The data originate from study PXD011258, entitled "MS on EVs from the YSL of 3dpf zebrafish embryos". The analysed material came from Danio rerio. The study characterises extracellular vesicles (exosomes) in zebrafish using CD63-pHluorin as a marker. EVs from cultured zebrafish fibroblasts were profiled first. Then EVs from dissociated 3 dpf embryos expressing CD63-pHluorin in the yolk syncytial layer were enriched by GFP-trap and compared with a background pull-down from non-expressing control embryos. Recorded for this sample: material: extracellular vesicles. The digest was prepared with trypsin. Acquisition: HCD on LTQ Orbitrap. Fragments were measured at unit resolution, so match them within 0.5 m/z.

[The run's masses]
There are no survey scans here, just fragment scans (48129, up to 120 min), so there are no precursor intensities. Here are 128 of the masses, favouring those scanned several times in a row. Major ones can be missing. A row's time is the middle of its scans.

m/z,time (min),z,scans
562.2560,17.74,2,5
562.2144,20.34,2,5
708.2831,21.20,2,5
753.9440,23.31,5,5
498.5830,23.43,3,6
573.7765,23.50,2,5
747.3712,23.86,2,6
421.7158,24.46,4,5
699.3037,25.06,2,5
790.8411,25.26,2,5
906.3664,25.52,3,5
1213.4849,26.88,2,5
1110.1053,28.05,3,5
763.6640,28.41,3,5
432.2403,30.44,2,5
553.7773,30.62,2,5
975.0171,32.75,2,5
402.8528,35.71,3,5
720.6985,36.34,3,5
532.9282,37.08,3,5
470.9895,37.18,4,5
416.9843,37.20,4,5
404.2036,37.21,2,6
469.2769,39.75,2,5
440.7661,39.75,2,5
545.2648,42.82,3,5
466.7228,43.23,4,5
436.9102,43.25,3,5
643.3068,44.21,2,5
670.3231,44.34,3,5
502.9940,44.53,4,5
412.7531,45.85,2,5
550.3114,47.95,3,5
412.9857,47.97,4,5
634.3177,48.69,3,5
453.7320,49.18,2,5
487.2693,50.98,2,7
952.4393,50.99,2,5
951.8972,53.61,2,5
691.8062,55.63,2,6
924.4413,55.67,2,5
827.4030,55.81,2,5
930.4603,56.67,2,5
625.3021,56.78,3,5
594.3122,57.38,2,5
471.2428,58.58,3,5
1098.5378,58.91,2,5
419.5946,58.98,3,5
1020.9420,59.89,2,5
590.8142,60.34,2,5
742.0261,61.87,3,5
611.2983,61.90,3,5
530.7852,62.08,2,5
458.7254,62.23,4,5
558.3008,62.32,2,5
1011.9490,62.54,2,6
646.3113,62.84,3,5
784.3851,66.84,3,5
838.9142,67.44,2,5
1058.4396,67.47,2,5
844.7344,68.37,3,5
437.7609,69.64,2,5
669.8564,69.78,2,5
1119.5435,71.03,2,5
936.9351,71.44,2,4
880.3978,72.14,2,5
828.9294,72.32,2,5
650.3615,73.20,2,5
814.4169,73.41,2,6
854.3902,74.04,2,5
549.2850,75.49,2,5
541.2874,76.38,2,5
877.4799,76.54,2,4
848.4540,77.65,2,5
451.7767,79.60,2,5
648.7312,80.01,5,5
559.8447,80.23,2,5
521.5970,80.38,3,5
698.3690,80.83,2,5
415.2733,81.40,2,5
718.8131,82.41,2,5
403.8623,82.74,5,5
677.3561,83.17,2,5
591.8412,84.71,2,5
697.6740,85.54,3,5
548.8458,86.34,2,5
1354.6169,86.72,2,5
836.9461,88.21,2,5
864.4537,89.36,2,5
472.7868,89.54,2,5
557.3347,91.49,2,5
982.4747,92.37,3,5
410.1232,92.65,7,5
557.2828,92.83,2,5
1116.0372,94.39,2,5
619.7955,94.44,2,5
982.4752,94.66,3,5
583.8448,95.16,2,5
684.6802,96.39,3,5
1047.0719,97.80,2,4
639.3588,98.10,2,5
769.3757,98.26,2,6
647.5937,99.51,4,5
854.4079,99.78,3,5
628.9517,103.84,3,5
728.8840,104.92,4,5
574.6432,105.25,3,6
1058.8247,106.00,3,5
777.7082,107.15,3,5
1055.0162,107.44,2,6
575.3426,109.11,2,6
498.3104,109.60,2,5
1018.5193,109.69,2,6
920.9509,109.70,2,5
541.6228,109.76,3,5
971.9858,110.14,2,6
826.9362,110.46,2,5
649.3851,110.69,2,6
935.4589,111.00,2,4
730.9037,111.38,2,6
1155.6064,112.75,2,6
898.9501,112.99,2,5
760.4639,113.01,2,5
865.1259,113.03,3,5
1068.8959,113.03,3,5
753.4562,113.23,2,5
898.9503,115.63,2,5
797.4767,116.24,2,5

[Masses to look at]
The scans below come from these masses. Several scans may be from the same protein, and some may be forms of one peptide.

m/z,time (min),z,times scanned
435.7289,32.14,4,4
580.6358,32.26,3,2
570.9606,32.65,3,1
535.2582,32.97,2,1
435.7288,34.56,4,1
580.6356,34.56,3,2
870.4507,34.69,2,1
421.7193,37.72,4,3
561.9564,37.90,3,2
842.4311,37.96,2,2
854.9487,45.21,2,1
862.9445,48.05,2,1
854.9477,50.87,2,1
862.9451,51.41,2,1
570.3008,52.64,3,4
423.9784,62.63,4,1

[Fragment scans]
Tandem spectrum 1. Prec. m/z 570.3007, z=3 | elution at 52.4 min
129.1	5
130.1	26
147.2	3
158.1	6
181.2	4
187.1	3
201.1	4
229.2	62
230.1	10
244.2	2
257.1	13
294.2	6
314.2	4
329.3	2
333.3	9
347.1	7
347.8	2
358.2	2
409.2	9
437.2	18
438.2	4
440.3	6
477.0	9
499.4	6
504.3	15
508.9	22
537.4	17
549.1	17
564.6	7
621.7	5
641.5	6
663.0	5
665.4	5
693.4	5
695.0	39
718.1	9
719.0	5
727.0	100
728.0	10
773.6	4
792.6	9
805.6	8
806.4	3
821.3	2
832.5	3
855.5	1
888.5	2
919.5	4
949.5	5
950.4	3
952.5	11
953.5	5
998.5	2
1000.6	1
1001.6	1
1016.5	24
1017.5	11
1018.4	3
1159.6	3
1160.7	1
Top candidate: [+26.0157]-VMGNAGHPSSLKPIM[+15.9949]K 0.85
From: Vitellogenin 1 (vtg1, Q1LWN2)
Ion assignments: 130.1 -> y1-NH3; 147.2 -> y1; 229.2 -> a2; 257.1 -> b2; 294.2 -> y2; 314.2 -> b3; 347.1 -> b7(2+); 499.4 -> b5; 504.3 -> y4; 508.9 -> y9(2+); 641.5 -> y12(2+); 665.4 -> a7; 693.4 -> b7; 718.1 -> y14-H2O(2+); 727.0 -> y14(2+); 792.6 -> y15(2+); 832.5 -> y7; 919.5 -> y8; 1016.5 -> y9; 1017.5 -> y9+i

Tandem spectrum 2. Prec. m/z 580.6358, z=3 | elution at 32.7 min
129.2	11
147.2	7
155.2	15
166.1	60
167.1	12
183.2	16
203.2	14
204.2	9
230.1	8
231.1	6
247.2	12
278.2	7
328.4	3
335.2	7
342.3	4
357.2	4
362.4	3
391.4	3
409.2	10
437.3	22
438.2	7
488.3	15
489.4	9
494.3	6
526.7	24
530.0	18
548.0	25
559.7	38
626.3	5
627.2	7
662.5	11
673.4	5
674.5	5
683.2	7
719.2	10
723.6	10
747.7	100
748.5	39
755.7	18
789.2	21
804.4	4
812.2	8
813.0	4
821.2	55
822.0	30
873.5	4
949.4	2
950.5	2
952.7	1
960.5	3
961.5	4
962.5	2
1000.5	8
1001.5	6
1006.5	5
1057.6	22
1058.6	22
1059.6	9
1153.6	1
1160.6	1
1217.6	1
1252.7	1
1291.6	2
Top candidate: VM[+15.9949]GNAGHPSSLK[+57.0215]PIMK 0.90
From: Vitellogenin 1 (vtg1, Q1LWN2)
Ion assignments: 129.2 -> y1-H2O; 147.2 -> y1; 247.2 -> b2; 278.2 -> y2; 342.3 -> b7(2+); 391.4 -> y3; 437.3 -> y7(2+); 488.3 -> y4; 548.0 -> y15(3+); 626.3 -> y11(2+); 673.4 -> y5; 683.2 -> b7; 719.2 -> y13(2+); 747.7 -> y14(2+); 821.2 -> y15(2+); 873.5 -> y7; 960.5 -> y8; 1057.6 -> y9; 1252.7 -> b12

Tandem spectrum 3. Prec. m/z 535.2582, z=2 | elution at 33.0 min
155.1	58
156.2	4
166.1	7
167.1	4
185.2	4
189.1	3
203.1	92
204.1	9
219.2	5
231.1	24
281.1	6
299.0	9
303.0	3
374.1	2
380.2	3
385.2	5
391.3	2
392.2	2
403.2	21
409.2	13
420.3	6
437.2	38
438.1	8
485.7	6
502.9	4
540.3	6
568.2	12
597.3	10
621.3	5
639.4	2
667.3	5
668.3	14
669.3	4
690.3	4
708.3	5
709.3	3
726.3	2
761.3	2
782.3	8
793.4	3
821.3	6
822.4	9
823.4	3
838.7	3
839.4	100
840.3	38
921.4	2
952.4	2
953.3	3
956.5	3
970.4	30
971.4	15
Top candidate: VMGNAGHPSSL 0.99
From: Vitellogenin 1 (vtg1, Q1LWN2)
Ion assignments: 203.1 -> a2; 219.2 -> y2; 231.1 -> b2; 299.0 -> y6(2+); 374.1 -> a4; 403.2 -> y4; 420.3 -> y9(2+); 485.7 -> y10(2+); 540.3 -> y5; 597.3 -> y6; 667.3 -> b7; 668.3 -> y7; 669.3 -> y7+i; 782.3 -> y8; 821.3 -> y9-H2O; 822.4 -> y9-NH3; 839.4 -> y9; 840.3 -> y9+i; 921.4 -> b10-NH3; 952.4 -> y10-H2O; 953.3 -> y10-NH3; 970.4 -> y10; 971.4 -> y10+i

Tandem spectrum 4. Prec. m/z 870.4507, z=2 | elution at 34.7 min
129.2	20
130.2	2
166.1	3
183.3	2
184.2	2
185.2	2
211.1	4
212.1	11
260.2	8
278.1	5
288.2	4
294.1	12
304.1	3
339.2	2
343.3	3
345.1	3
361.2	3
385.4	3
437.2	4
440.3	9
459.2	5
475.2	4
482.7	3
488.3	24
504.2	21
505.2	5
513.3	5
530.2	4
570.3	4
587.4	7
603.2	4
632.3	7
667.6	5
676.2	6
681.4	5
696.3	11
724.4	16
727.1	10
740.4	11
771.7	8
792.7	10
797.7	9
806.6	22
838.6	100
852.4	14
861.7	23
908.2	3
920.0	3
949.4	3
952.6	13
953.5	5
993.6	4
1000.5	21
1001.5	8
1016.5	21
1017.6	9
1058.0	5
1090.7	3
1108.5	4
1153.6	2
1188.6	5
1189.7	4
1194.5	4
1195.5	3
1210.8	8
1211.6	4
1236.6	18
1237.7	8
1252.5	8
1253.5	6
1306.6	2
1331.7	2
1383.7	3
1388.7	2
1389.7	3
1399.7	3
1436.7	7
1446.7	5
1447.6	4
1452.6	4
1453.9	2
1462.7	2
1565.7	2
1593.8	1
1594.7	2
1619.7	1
Top candidate: [+57.0215]-VMGNAGHPSSLKPIM[+15.9949]K 0.50; or [+57.0215]-VMGNAGHPSSLKP[+15.9949]IMK 0.25; or VM[+57.0215]GNAGHPSSLKPIM[+15.9949]K 0.10
From: Vitellogenin 1 (vtg1, Q1LWN2)
Ion assignments, taking the likeliest candidate: 129.2 -> a1 or y1-H2O; 260.2 -> a2; 288.2 -> b2; 294.1 -> y2; 345.1 -> b3; 459.2 -> b4; 504.2 -> y4; 505.2 -> y4+i; 513.3 -> b5-NH3; 530.2 -> b5; 570.3 -> b6-NH3; 587.4 -> b6; 632.3 -> y5; 696.3 -> a7; 724.4 -> b7; 727.1 -> y14(2+); 792.7 -> y15(2+); 797.7 -> b15(2+); 861.7 -> prec-H2O(2+); 1016.5 -> y9; 1017.6 -> y9+i; 1108.5 -> b11; 1153.6 -> y10; 1210.8 -> y11; 1211.6 -> y11+i; 1236.6 -> b12; 1237.7 -> b12+i; 1446.7 -> b14; 1447.6 -> b14+i; 1593.8 -> b15

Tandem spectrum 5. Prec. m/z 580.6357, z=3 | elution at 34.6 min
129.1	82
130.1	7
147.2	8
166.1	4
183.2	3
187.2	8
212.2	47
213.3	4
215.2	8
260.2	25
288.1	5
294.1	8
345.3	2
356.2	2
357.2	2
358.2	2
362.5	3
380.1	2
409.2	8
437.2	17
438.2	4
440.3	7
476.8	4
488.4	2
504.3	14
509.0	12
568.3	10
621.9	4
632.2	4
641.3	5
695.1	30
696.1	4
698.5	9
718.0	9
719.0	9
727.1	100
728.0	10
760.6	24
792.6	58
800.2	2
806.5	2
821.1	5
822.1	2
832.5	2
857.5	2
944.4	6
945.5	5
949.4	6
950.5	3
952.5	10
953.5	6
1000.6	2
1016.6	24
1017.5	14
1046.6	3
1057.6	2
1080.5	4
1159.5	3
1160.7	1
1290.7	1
Against scan 1, this peptide measures about 31.01 Da heavier. The peaks in common include that scan's y2, y4, y7, y9, y9(2+), y12(2+), y14(2+) and y15(2+). Moved by the same mass: that scan's b2 to 288.1, b3 to 345.3.
Top candidate: [+57.0215]-VMGNAGHPSSLKPIM[+15.9949]K 0.80; or [+57.0215]-VMGNAGHPSSLKP[+15.9949]IMK 0.05
From: Vitellogenin 1 (vtg1, Q1LWN2)
Ion assignments, taking the likeliest candidate: 129.1 -> a1 or y1-H2O; 147.2 -> y1; 260.2 -> a2; 288.1 -> b2; 294.1 -> y2; 345.3 -> b3; 504.3 -> y4; 509.0 -> y9(2+); 568.3 -> y10-H2O(2+); 641.3 -> y12(2+); 698.5 -> y13(2+); 718.0 -> y14-H2O(2+); 727.1 -> y14(2+); 792.6 -> y15(2+); 832.5 -> y7; 1016.6 -> y9; 1017.5 -> y9+i

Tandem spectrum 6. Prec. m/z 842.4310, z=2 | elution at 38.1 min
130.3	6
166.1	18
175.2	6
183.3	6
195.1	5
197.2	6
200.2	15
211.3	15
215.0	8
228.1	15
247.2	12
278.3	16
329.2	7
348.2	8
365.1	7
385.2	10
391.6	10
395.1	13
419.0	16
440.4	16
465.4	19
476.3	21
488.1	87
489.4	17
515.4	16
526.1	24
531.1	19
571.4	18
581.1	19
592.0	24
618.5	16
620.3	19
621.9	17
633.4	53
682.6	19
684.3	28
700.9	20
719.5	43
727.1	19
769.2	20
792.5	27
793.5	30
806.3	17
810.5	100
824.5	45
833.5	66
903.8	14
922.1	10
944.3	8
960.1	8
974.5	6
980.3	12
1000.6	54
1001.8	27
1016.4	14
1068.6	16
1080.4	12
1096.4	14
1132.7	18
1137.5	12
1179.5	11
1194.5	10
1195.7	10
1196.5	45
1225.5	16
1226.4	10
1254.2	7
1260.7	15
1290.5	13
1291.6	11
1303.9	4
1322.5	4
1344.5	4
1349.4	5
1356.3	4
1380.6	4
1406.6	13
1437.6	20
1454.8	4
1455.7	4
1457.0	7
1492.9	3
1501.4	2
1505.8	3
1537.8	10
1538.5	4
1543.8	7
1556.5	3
Relative to scan 2, this peptide measures about 56.04 Da lighter. The peaks in common include that scan's b2, y2 and y4. Shifted by that mass, divided by the ion's charge: that scan's b12 to 1196.5, y14(2+) to 719.5.
Top candidate: VM[+15.9949]GN[+0.9840]AGHPSSLKPIMK 0.99
From: Vitellogenin 1 (vtg1, Q1LWN2)
Ion assignments: 247.2 -> b2; 278.3 -> y2; 419.0 -> b4; 488.1 -> y4; 633.4 -> y12(2+); 684.3 -> b7; 719.5 -> y14(2+); 833.5 -> prec-H2O(2+); 1000.6 -> y9; 1068.6 -> b11; 1137.5 -> y10; 1179.5 -> b12-NH3; 1194.5 -> y11; 1196.5 -> b12; 1380.6 -> y13; 1406.6 -> b14; 1437.6 -> y14; 1537.8 -> b15

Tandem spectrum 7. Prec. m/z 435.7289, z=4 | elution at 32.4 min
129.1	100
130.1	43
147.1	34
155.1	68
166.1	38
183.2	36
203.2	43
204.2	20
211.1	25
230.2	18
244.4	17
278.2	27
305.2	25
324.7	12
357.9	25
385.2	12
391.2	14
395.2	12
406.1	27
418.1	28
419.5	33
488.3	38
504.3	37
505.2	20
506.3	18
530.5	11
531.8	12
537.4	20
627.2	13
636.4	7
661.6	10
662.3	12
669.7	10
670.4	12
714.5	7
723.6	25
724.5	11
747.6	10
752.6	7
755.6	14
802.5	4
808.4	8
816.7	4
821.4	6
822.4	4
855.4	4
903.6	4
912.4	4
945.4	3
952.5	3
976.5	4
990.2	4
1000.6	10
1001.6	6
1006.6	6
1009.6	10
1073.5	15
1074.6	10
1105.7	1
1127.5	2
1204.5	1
Top candidate: VMGNAGHPSSLK[+57.0215]P[+15.9949]IMK 0.25; or VMGNAGHP[+15.9949]SSLK[+57.0215]PIMK 0.20; or VMGNAGHPSSLK[+57.0215]PIM[+15.9949]K 0.15; or VM[+15.9949]GNAGHPSSLK[+57.0215]PIMK 0.10
From: Vitellogenin 1 (vtg1, Q1LWN2), if the peptide is right
Ion assignments, taking the likeliest candidate: 129.1 -> y1-H2O; 147.1 -> y1; 203.2 -> a2; 278.2 -> y2; 385.2 -> b4-NH3; 391.2 -> y3; 488.3 -> b14(3+); 504.3 -> y4; 537.4 -> y9(2+); 669.7 -> y12(2+); 755.6 -> y14(2+); 802.5 -> y6; 976.5 -> y8; 1073.5 -> y9; 1074.6 -> y9+i

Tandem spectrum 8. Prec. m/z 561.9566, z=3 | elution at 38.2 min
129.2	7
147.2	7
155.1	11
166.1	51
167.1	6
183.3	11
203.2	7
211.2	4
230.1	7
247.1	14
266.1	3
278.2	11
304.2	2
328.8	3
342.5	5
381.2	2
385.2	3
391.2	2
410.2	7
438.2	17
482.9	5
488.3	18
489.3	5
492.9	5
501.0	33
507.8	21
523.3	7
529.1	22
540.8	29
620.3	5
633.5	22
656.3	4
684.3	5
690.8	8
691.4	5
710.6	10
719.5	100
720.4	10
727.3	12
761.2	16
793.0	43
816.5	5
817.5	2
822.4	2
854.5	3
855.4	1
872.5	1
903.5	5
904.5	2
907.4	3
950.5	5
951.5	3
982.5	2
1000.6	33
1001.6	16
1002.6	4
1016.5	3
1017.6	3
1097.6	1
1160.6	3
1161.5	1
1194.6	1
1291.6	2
The same neutral mass as scan 6, in a different charge state and at about the same time. Shared peaks include scan 6's b2, b7, y2, y4, y9, y11, y12(2+) and y14(2+).
Top candidate: VM[+15.9949]GN[+0.9840]AGHPSSLKPIMK 0.95
From: Vitellogenin 1 (vtg1, Q1LWN2)
Ion assignments: 129.2 -> y1-H2O; 147.2 -> y1; 247.1 -> b2; 278.2 -> y2; 304.2 -> b3; 488.3 -> y4; 489.3 -> y4+i; 501.0 -> y9(2+); 529.1 -> y15(3+) or b6-H2O; 633.5 -> y12(2+); 656.3 -> a7; 684.3 -> b7; 690.8 -> y13(2+); 710.6 -> y14-H2O(2+); 719.5 -> y14(2+); 761.2 -> b15-NH3(2+); 793.0 -> y15(2+); 816.5 -> y7; 817.5 -> y7+i; 903.5 -> y8; 904.5 -> y8+i; 1000.6 -> y9; 1001.6 -> y9+i; 1194.6 -> y11

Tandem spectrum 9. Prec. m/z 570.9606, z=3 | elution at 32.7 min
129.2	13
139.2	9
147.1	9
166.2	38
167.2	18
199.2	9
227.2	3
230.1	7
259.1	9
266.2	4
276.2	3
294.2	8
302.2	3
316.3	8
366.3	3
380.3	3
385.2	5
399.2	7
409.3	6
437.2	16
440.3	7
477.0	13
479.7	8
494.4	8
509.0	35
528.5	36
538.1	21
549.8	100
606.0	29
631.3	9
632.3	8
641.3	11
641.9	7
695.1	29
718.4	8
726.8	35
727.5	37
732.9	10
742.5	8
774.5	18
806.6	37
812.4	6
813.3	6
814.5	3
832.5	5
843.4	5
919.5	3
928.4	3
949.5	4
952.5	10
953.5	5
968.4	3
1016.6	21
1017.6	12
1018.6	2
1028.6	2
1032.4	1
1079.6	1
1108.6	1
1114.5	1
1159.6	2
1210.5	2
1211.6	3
Against scan 1, this peptide measures about 1.98 Da heavier. The peaks in common include that scan's y1, y2, y7, y8, y9, y9(2+), y12(2+) and y14(2+).
Top candidate: [+27.9949]-VMGNAGHPSSLKPIM[+15.9949]K 0.85
From: Vitellogenin 1 (vtg1, Q1LWN2)
Ion assignments: 129.2 -> y1-H2O; 147.1 -> y1; 259.1 -> b2; 276.2 -> y2-H2O; 294.2 -> y2; 316.3 -> b3; 440.3 -> b9(2+); 509.0 -> y9(2+); 528.5 -> y15(3+); 606.0 -> y11(2+); 641.3 -> y12(2+); 695.1 -> b7; 726.8 -> y14(2+); 832.5 -> y7; 919.5 -> y8; 1016.6 -> y9; 1017.6 -> y9+i; 1079.6 -> b11; 1210.5 -> y11

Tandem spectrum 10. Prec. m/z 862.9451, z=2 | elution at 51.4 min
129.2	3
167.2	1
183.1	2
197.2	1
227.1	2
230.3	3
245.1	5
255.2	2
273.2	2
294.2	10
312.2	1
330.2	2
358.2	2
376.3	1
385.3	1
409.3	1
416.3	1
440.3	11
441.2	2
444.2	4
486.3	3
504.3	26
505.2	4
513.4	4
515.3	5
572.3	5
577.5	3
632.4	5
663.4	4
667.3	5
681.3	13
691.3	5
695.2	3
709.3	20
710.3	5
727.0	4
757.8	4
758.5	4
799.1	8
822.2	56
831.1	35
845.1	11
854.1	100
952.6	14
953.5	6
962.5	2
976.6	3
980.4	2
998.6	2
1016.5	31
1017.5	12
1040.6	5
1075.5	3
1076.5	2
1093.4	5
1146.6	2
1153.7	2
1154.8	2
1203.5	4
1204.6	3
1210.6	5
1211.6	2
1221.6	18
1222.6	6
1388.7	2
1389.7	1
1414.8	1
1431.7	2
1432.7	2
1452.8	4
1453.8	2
Against scan 9, this peptide measures about 14.02 Da heavier. The peaks in common include that scan's y2, y9, y11 and y14(2+). Shifted by that mass: that scan's b2 to 273.2, b3 to 330.2, b7 to 709.3, b11 to 1093.4.
Top candidate: [+42.0106]-VMGNAGHPSSLKPIM[+15.9949]K 0.80
From: Vitellogenin 1 (vtg1, Q1LWN2), if the peptide is right
Ion assignments: 129.2 -> y1-H2O; 245.1 -> a2; 255.2 -> b2-H2O; 273.2 -> b2; 294.2 -> y2; 330.2 -> b3; 444.2 -> b4; 486.3 -> y4-H2O; 504.3 -> y4; 505.2 -> y4+i; 515.3 -> b5; 572.3 -> b6; 577.5 -> y10(2+); 632.4 -> y5; 681.3 -> a7; 691.3 -> b7-H2O; 709.3 -> b7; 710.3 -> b7+i; 727.0 -> y14(2+); 854.1 -> prec-H2O(2+); 962.5 -> b10-H2O; 980.4 -> b10; 998.6 -> y9-H2O; 1016.5 -> y9; 1017.5 -> y9+i; 1075.5 -> b11-H2O; 1093.4 -> b11; 1153.7 -> y10; 1154.8 -> y10+i; 1203.5 -> b12-H2O; 1210.6 -> y11; 1211.6 -> y11+i; 1221.6 -> b12; 1222.6 -> b12+i; 1431.7 -> b14; 1432.7 -> b14+i; 1452.8 -> y14; 1453.8 -> y14+i

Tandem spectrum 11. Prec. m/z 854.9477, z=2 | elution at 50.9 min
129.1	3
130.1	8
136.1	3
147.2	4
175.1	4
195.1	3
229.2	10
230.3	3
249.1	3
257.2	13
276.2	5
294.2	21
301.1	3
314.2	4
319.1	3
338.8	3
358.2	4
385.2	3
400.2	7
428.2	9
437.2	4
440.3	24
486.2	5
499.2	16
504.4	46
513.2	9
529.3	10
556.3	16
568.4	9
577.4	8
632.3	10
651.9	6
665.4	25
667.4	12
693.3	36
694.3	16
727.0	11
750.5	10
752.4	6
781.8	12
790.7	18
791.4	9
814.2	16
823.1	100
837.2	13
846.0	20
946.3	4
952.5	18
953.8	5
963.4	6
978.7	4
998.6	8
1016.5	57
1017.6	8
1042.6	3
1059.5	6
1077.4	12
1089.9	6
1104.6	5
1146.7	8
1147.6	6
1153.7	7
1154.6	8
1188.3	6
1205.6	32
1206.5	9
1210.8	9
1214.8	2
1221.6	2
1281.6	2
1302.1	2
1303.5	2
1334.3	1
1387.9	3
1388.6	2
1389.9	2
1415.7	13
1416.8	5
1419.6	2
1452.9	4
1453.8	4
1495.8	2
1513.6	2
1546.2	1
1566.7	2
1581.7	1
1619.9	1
The same neutral mass as scan 1, in a different charge state, but 2 min earlier. The peaks in common include that scan's b3, b5, b7, y1, y2, y4, y9 and y14(2+).
Top candidate: [+26.0157]-VMGNAGHPSSLKPIM[+15.9949]K 0.90
From: Vitellogenin 1 (vtg1, Q1LWN2)
Ion assignments: 129.1 -> y1-H2O; 130.1 -> y1-NH3; 147.2 -> y1; 229.2 -> a2; 257.2 -> b2; 276.2 -> y2-H2O; 294.2 -> y2; 314.2 -> b3; 400.2 -> a4; 428.2 -> b4; 486.2 -> y4-H2O; 499.2 -> b5; 504.4 -> y4; 556.3 -> b6; 568.4 -> y10-H2O(2+); 577.4 -> y10(2+); 632.3 -> y5; 665.4 -> a7; 693.3 -> b7; 694.3 -> b7+i; 727.0 -> y14(2+); 781.8 -> b15(2+); 846.0 -> prec-H2O(2+); 946.3 -> b10-H2O; 998.6 -> y9-H2O; 1016.5 -> y9; 1017.6 -> y9+i; 1059.5 -> b11-H2O; 1077.4 -> b11; 1153.7 -> y10; 1205.6 -> b12; 1206.5 -> b12+i; 1210.8 -> y11; 1281.6 -> y12; 1415.7 -> b14; 1416.8 -> b14+i; 1452.9 -> y14; 1453.8 -> y14+i

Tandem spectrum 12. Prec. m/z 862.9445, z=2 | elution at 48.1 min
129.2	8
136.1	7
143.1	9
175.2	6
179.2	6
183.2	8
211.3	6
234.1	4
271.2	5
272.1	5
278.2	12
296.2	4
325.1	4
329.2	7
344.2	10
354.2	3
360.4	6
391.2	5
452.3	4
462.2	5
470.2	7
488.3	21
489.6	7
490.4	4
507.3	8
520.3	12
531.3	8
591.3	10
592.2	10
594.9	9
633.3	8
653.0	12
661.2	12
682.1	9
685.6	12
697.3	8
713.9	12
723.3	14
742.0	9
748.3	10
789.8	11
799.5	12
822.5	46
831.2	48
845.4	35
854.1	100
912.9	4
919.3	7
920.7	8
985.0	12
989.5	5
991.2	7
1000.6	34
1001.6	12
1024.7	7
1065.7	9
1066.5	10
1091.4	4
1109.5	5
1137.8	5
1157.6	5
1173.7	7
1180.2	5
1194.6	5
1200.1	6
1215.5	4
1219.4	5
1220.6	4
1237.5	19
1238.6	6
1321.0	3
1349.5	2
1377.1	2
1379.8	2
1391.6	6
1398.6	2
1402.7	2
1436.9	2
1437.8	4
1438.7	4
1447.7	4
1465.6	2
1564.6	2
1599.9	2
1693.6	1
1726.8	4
Compared with scan 2, the neutral mass is about 15.01 Da lighter. Recurring here: scan 2's y2, y3 and y4. Moved by the same mass: scan 2's b12 to 1237.5.
Top candidate: [+42.0106]-VM[+15.9949]GNAGHPSSLKPIMK 0.85
From: Vitellogenin 1 (vtg1, Q1LWN2)
Ion assignments: 129.2 -> y1-H2O; 271.2 -> b2-H2O; 272.1 -> b2-NH3; 278.2 -> y2; 329.2 -> b3-NH3; 391.2 -> y3; 452.3 -> y8(2+); 488.3 -> y4; 531.3 -> b5; 633.3 -> y12(2+); 697.3 -> a7; 799.5 -> y7-NH3; 822.5 -> b8; 854.1 -> prec-H2O(2+); 1000.6 -> y9; 1001.6 -> y9+i; 1091.4 -> b11-H2O; 1109.5 -> b11; 1137.8 -> y10; 1194.6 -> y11; 1237.5 -> b12; 1238.6 -> b12+i; 1379.8 -> y13; 1447.7 -> b14

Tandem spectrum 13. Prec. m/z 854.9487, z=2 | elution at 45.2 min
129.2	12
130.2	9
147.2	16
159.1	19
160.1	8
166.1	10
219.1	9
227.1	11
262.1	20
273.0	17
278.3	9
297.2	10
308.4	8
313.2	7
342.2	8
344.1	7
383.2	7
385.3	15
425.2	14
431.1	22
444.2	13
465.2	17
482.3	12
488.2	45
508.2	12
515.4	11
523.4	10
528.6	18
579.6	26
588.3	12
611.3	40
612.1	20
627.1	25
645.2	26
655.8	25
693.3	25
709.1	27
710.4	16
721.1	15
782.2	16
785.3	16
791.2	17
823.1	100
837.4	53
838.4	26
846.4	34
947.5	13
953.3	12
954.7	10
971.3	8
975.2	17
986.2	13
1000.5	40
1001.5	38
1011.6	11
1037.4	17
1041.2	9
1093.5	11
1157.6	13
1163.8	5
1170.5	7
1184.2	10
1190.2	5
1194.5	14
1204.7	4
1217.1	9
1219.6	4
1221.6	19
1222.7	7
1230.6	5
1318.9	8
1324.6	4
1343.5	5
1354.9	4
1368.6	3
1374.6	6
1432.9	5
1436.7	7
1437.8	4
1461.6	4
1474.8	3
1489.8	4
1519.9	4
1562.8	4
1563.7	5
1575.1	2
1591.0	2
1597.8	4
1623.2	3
Relative to scan 12, this peptide measures about 15.99 Da lighter. The peaks in common include scan 12's y4, y9 and y11. Moved by the same mass: scan 12's b11 to 1093.5, b12 to 1221.6.
Top candidate: [+26.0157]-VM[+15.9949]GNAGHPSSLKPIMK 0.90
From: Vitellogenin 1 (vtg1, Q1LWN2)
Ion assignments: 273.0 -> b2; 444.2 -> b4; 488.2 -> y4; 611.3 -> b12(2+); 709.1 -> b7; 846.4 -> prec-H2O(2+); 1000.5 -> y9; 1093.5 -> b11; 1194.5 -> y11; 1221.6 -> b12; 1222.7 -> b12+i; 1436.7 -> y14; 1437.8 -> y14+i; 1562.8 -> b15; 1563.7 -> b15+i

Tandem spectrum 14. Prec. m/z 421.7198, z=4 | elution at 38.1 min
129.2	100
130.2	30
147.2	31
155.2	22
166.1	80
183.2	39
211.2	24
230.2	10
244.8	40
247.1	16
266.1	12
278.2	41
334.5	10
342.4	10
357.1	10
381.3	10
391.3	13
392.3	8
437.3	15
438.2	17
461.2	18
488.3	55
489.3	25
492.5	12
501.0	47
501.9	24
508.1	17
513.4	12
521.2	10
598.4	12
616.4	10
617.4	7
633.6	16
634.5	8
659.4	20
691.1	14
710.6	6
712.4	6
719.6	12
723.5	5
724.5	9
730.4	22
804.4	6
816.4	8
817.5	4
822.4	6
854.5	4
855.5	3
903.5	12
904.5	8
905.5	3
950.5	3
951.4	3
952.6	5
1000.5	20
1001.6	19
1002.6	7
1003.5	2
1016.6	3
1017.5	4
The same neutral mass as scan 8, at another charge and at about the same time. The peaks in common include that scan's y4, y7, y8, y9, y9(2+), y12(2+), y13(2+) and y14(2+).
Top candidate: VM[+15.9949]GN[+0.9840]AGHPSSLKPIMK 0.50
From: Vitellogenin 1 (vtg1, Q1LWN2), if the peptide is right
Ion assignments: 129.2 -> y1-H2O; 147.2 -> y1; 244.8 -> y4(2+); 247.1 -> b2; 278.2 -> y2; 334.5 -> y9(3+); 391.3 -> y3; 461.2 -> y13(3+); 488.3 -> y4; 501.0 -> y9(2+); 513.4 -> b15(3+); 616.4 -> y5; 633.6 -> y12(2+); 691.1 -> y13(2+); 710.6 -> y14-H2O(2+); 712.4 -> y6-NH3; 719.6 -> y14(2+); 816.4 -> y7; 817.5 -> y7+i; 903.5 -> y8; 904.5 -> y8+i; 1000.5 -> y9

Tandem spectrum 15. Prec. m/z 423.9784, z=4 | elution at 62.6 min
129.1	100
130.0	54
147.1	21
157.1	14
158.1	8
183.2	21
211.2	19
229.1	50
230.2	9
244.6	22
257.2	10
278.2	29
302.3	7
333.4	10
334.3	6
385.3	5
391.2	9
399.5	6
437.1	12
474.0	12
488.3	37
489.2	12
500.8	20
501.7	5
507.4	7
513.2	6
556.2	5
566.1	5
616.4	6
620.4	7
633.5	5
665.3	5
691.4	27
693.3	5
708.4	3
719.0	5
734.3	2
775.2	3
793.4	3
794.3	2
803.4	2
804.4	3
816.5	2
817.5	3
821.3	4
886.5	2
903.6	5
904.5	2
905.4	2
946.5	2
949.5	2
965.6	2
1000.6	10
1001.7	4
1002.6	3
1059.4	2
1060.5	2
Relative to scan 1, this peptide measures about 16.00 Da lighter. Recurring here: scan 1's b2, b7 and y1. Moved by the same mass: that scan's y2 to 278.2, y4 to 488.3, y7 to 816.5, y8 to 903.6, y9 to 1000.6.
Top candidate: [+26.0157]-VMGNAGHPSSLKPIMK 0.85
From: Vitellogenin 1 (vtg1, Q1LWN2)
Ion assignments: 129.1 -> y1-H2O; 147.1 -> y1; 229.1 -> a2; 244.6 -> y4(2+); 257.2 -> b2; 278.2 -> y2; 391.2 -> y3; 488.3 -> y4; 489.2 -> y4+i; 500.8 -> y9(2+); 556.2 -> b6; 616.4 -> y5; 633.5 -> y12(2+); 665.3 -> a7; 693.3 -> b7; 708.4 -> b14(2+); 719.0 -> y14(2+); 816.5 -> y7; 903.6 -> y8; 904.5 -> y8+i; 946.5 -> b10-H2O; 1000.6 -> y9; 1001.7 -> y9+i

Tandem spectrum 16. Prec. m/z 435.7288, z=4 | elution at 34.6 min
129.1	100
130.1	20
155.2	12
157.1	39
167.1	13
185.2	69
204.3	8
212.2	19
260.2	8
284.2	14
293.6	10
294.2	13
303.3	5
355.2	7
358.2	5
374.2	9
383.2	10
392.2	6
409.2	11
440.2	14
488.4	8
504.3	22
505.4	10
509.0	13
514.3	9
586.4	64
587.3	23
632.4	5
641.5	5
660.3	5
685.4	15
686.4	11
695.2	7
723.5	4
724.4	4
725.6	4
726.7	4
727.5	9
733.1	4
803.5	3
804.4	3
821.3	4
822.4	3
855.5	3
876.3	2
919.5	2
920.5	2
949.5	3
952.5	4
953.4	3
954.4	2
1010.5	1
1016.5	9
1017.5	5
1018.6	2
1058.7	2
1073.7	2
Against scan 9, this peptide measures about 29.03 Da heavier. Shared peaks include scan 9's y2, y8, y9, y9(2+) and y12(2+). Moved by the same mass: that scan's b7 to 724.4.
Top candidate: [+57.0215]-VMGNAGHPSSLKPIM[+15.9949]K 0.75; or [+57.0215]-VMGNAGHPSSLKP[+15.9949]IMK 0.10; or VM[+57.0215]GNAGHPSSLKPIM[+15.9949]K 0.05
From: Vitellogenin 1 (vtg1, Q1LWN2)
Ion assignments, taking the likeliest candidate: 129.1 -> a1 or y1-H2O; 157.1 -> b1; 204.3 -> y3(2+); 260.2 -> a2; 294.2 -> y2; 504.3 -> y4; 505.4 -> y4+i; 509.0 -> y9(2+); 632.4 -> y5; 641.5 -> y12(2+); 724.4 -> b7; 804.4 -> b8-NH3; 821.3 -> b8; 919.5 -> y8; 1016.5 -> y9; 1017.5 -> y9+i

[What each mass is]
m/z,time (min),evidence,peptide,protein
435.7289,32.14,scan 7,VMGNAGHPSSLK[+57.0215]P[+15.9949]IMK (only a guess),"vtg1, if the peptide is right"
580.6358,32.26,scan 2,VM[+15.9949]GNAGHPSSLK[+57.0215]PIMK,vtg1
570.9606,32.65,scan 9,[+27.9949]-VMGNAGHPSSLKPIM[+15.9949]K,vtg1
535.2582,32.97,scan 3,VMGNAGHPSSL,vtg1
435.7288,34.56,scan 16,[+57.0215]-VMGNAGHPSSLKPIM[+15.9949]K (site uncertain),vtg1
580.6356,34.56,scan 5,[+57.0215]-VMGNAGHPSSLKPIM[+15.9949]K (site uncertain),vtg1
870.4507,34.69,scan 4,[+57.0215]-VMGNAGHPSSLKPIM[+15.9949]K (site uncertain),vtg1
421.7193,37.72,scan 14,VM[+15.9949]GN[+0.9840]AGHPSSLKPIMK (uncertain),"vtg1, if the peptide is right"
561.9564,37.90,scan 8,VM[+15.9949]GN[+0.9840]AGHPSSLKPIMK,vtg1
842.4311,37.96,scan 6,VM[+15.9949]GN[+0.9840]AGHPSSLKPIMK,vtg1
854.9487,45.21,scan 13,[+26.0157]-VM[+15.9949]GNAGHPSSLKPIMK,vtg1
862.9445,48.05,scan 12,[+42.0106]-VM[+15.9949]GNAGHPSSLKPIMK,vtg1
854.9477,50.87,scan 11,[+26.0157]-VMGNAGHPSSLKPIM[+15.9949]K,vtg1
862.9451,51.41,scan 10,[+42.0106]-VMGNAGHPSSLKPIM[+15.9949]K (uncertain),"vtg1, if the peptide is right"
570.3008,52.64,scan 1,[+26.0157]-VMGNAGHPSSLKPIM[+15.9949]K,vtg1
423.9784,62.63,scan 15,[+26.0157]-VMGNAGHPSSLKPIMK,vtg1

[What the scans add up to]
- Scans 1, 2, 3, 4, 5, 6, 8, 9, 11, 12, 13, 15 and 16: 2 peptides of Vitellogenin 1 (vtg1, Q1LWN2). These scans cover residues 483-498 of its 1362 residues. Scans 7, 10 and 14 may belong here too.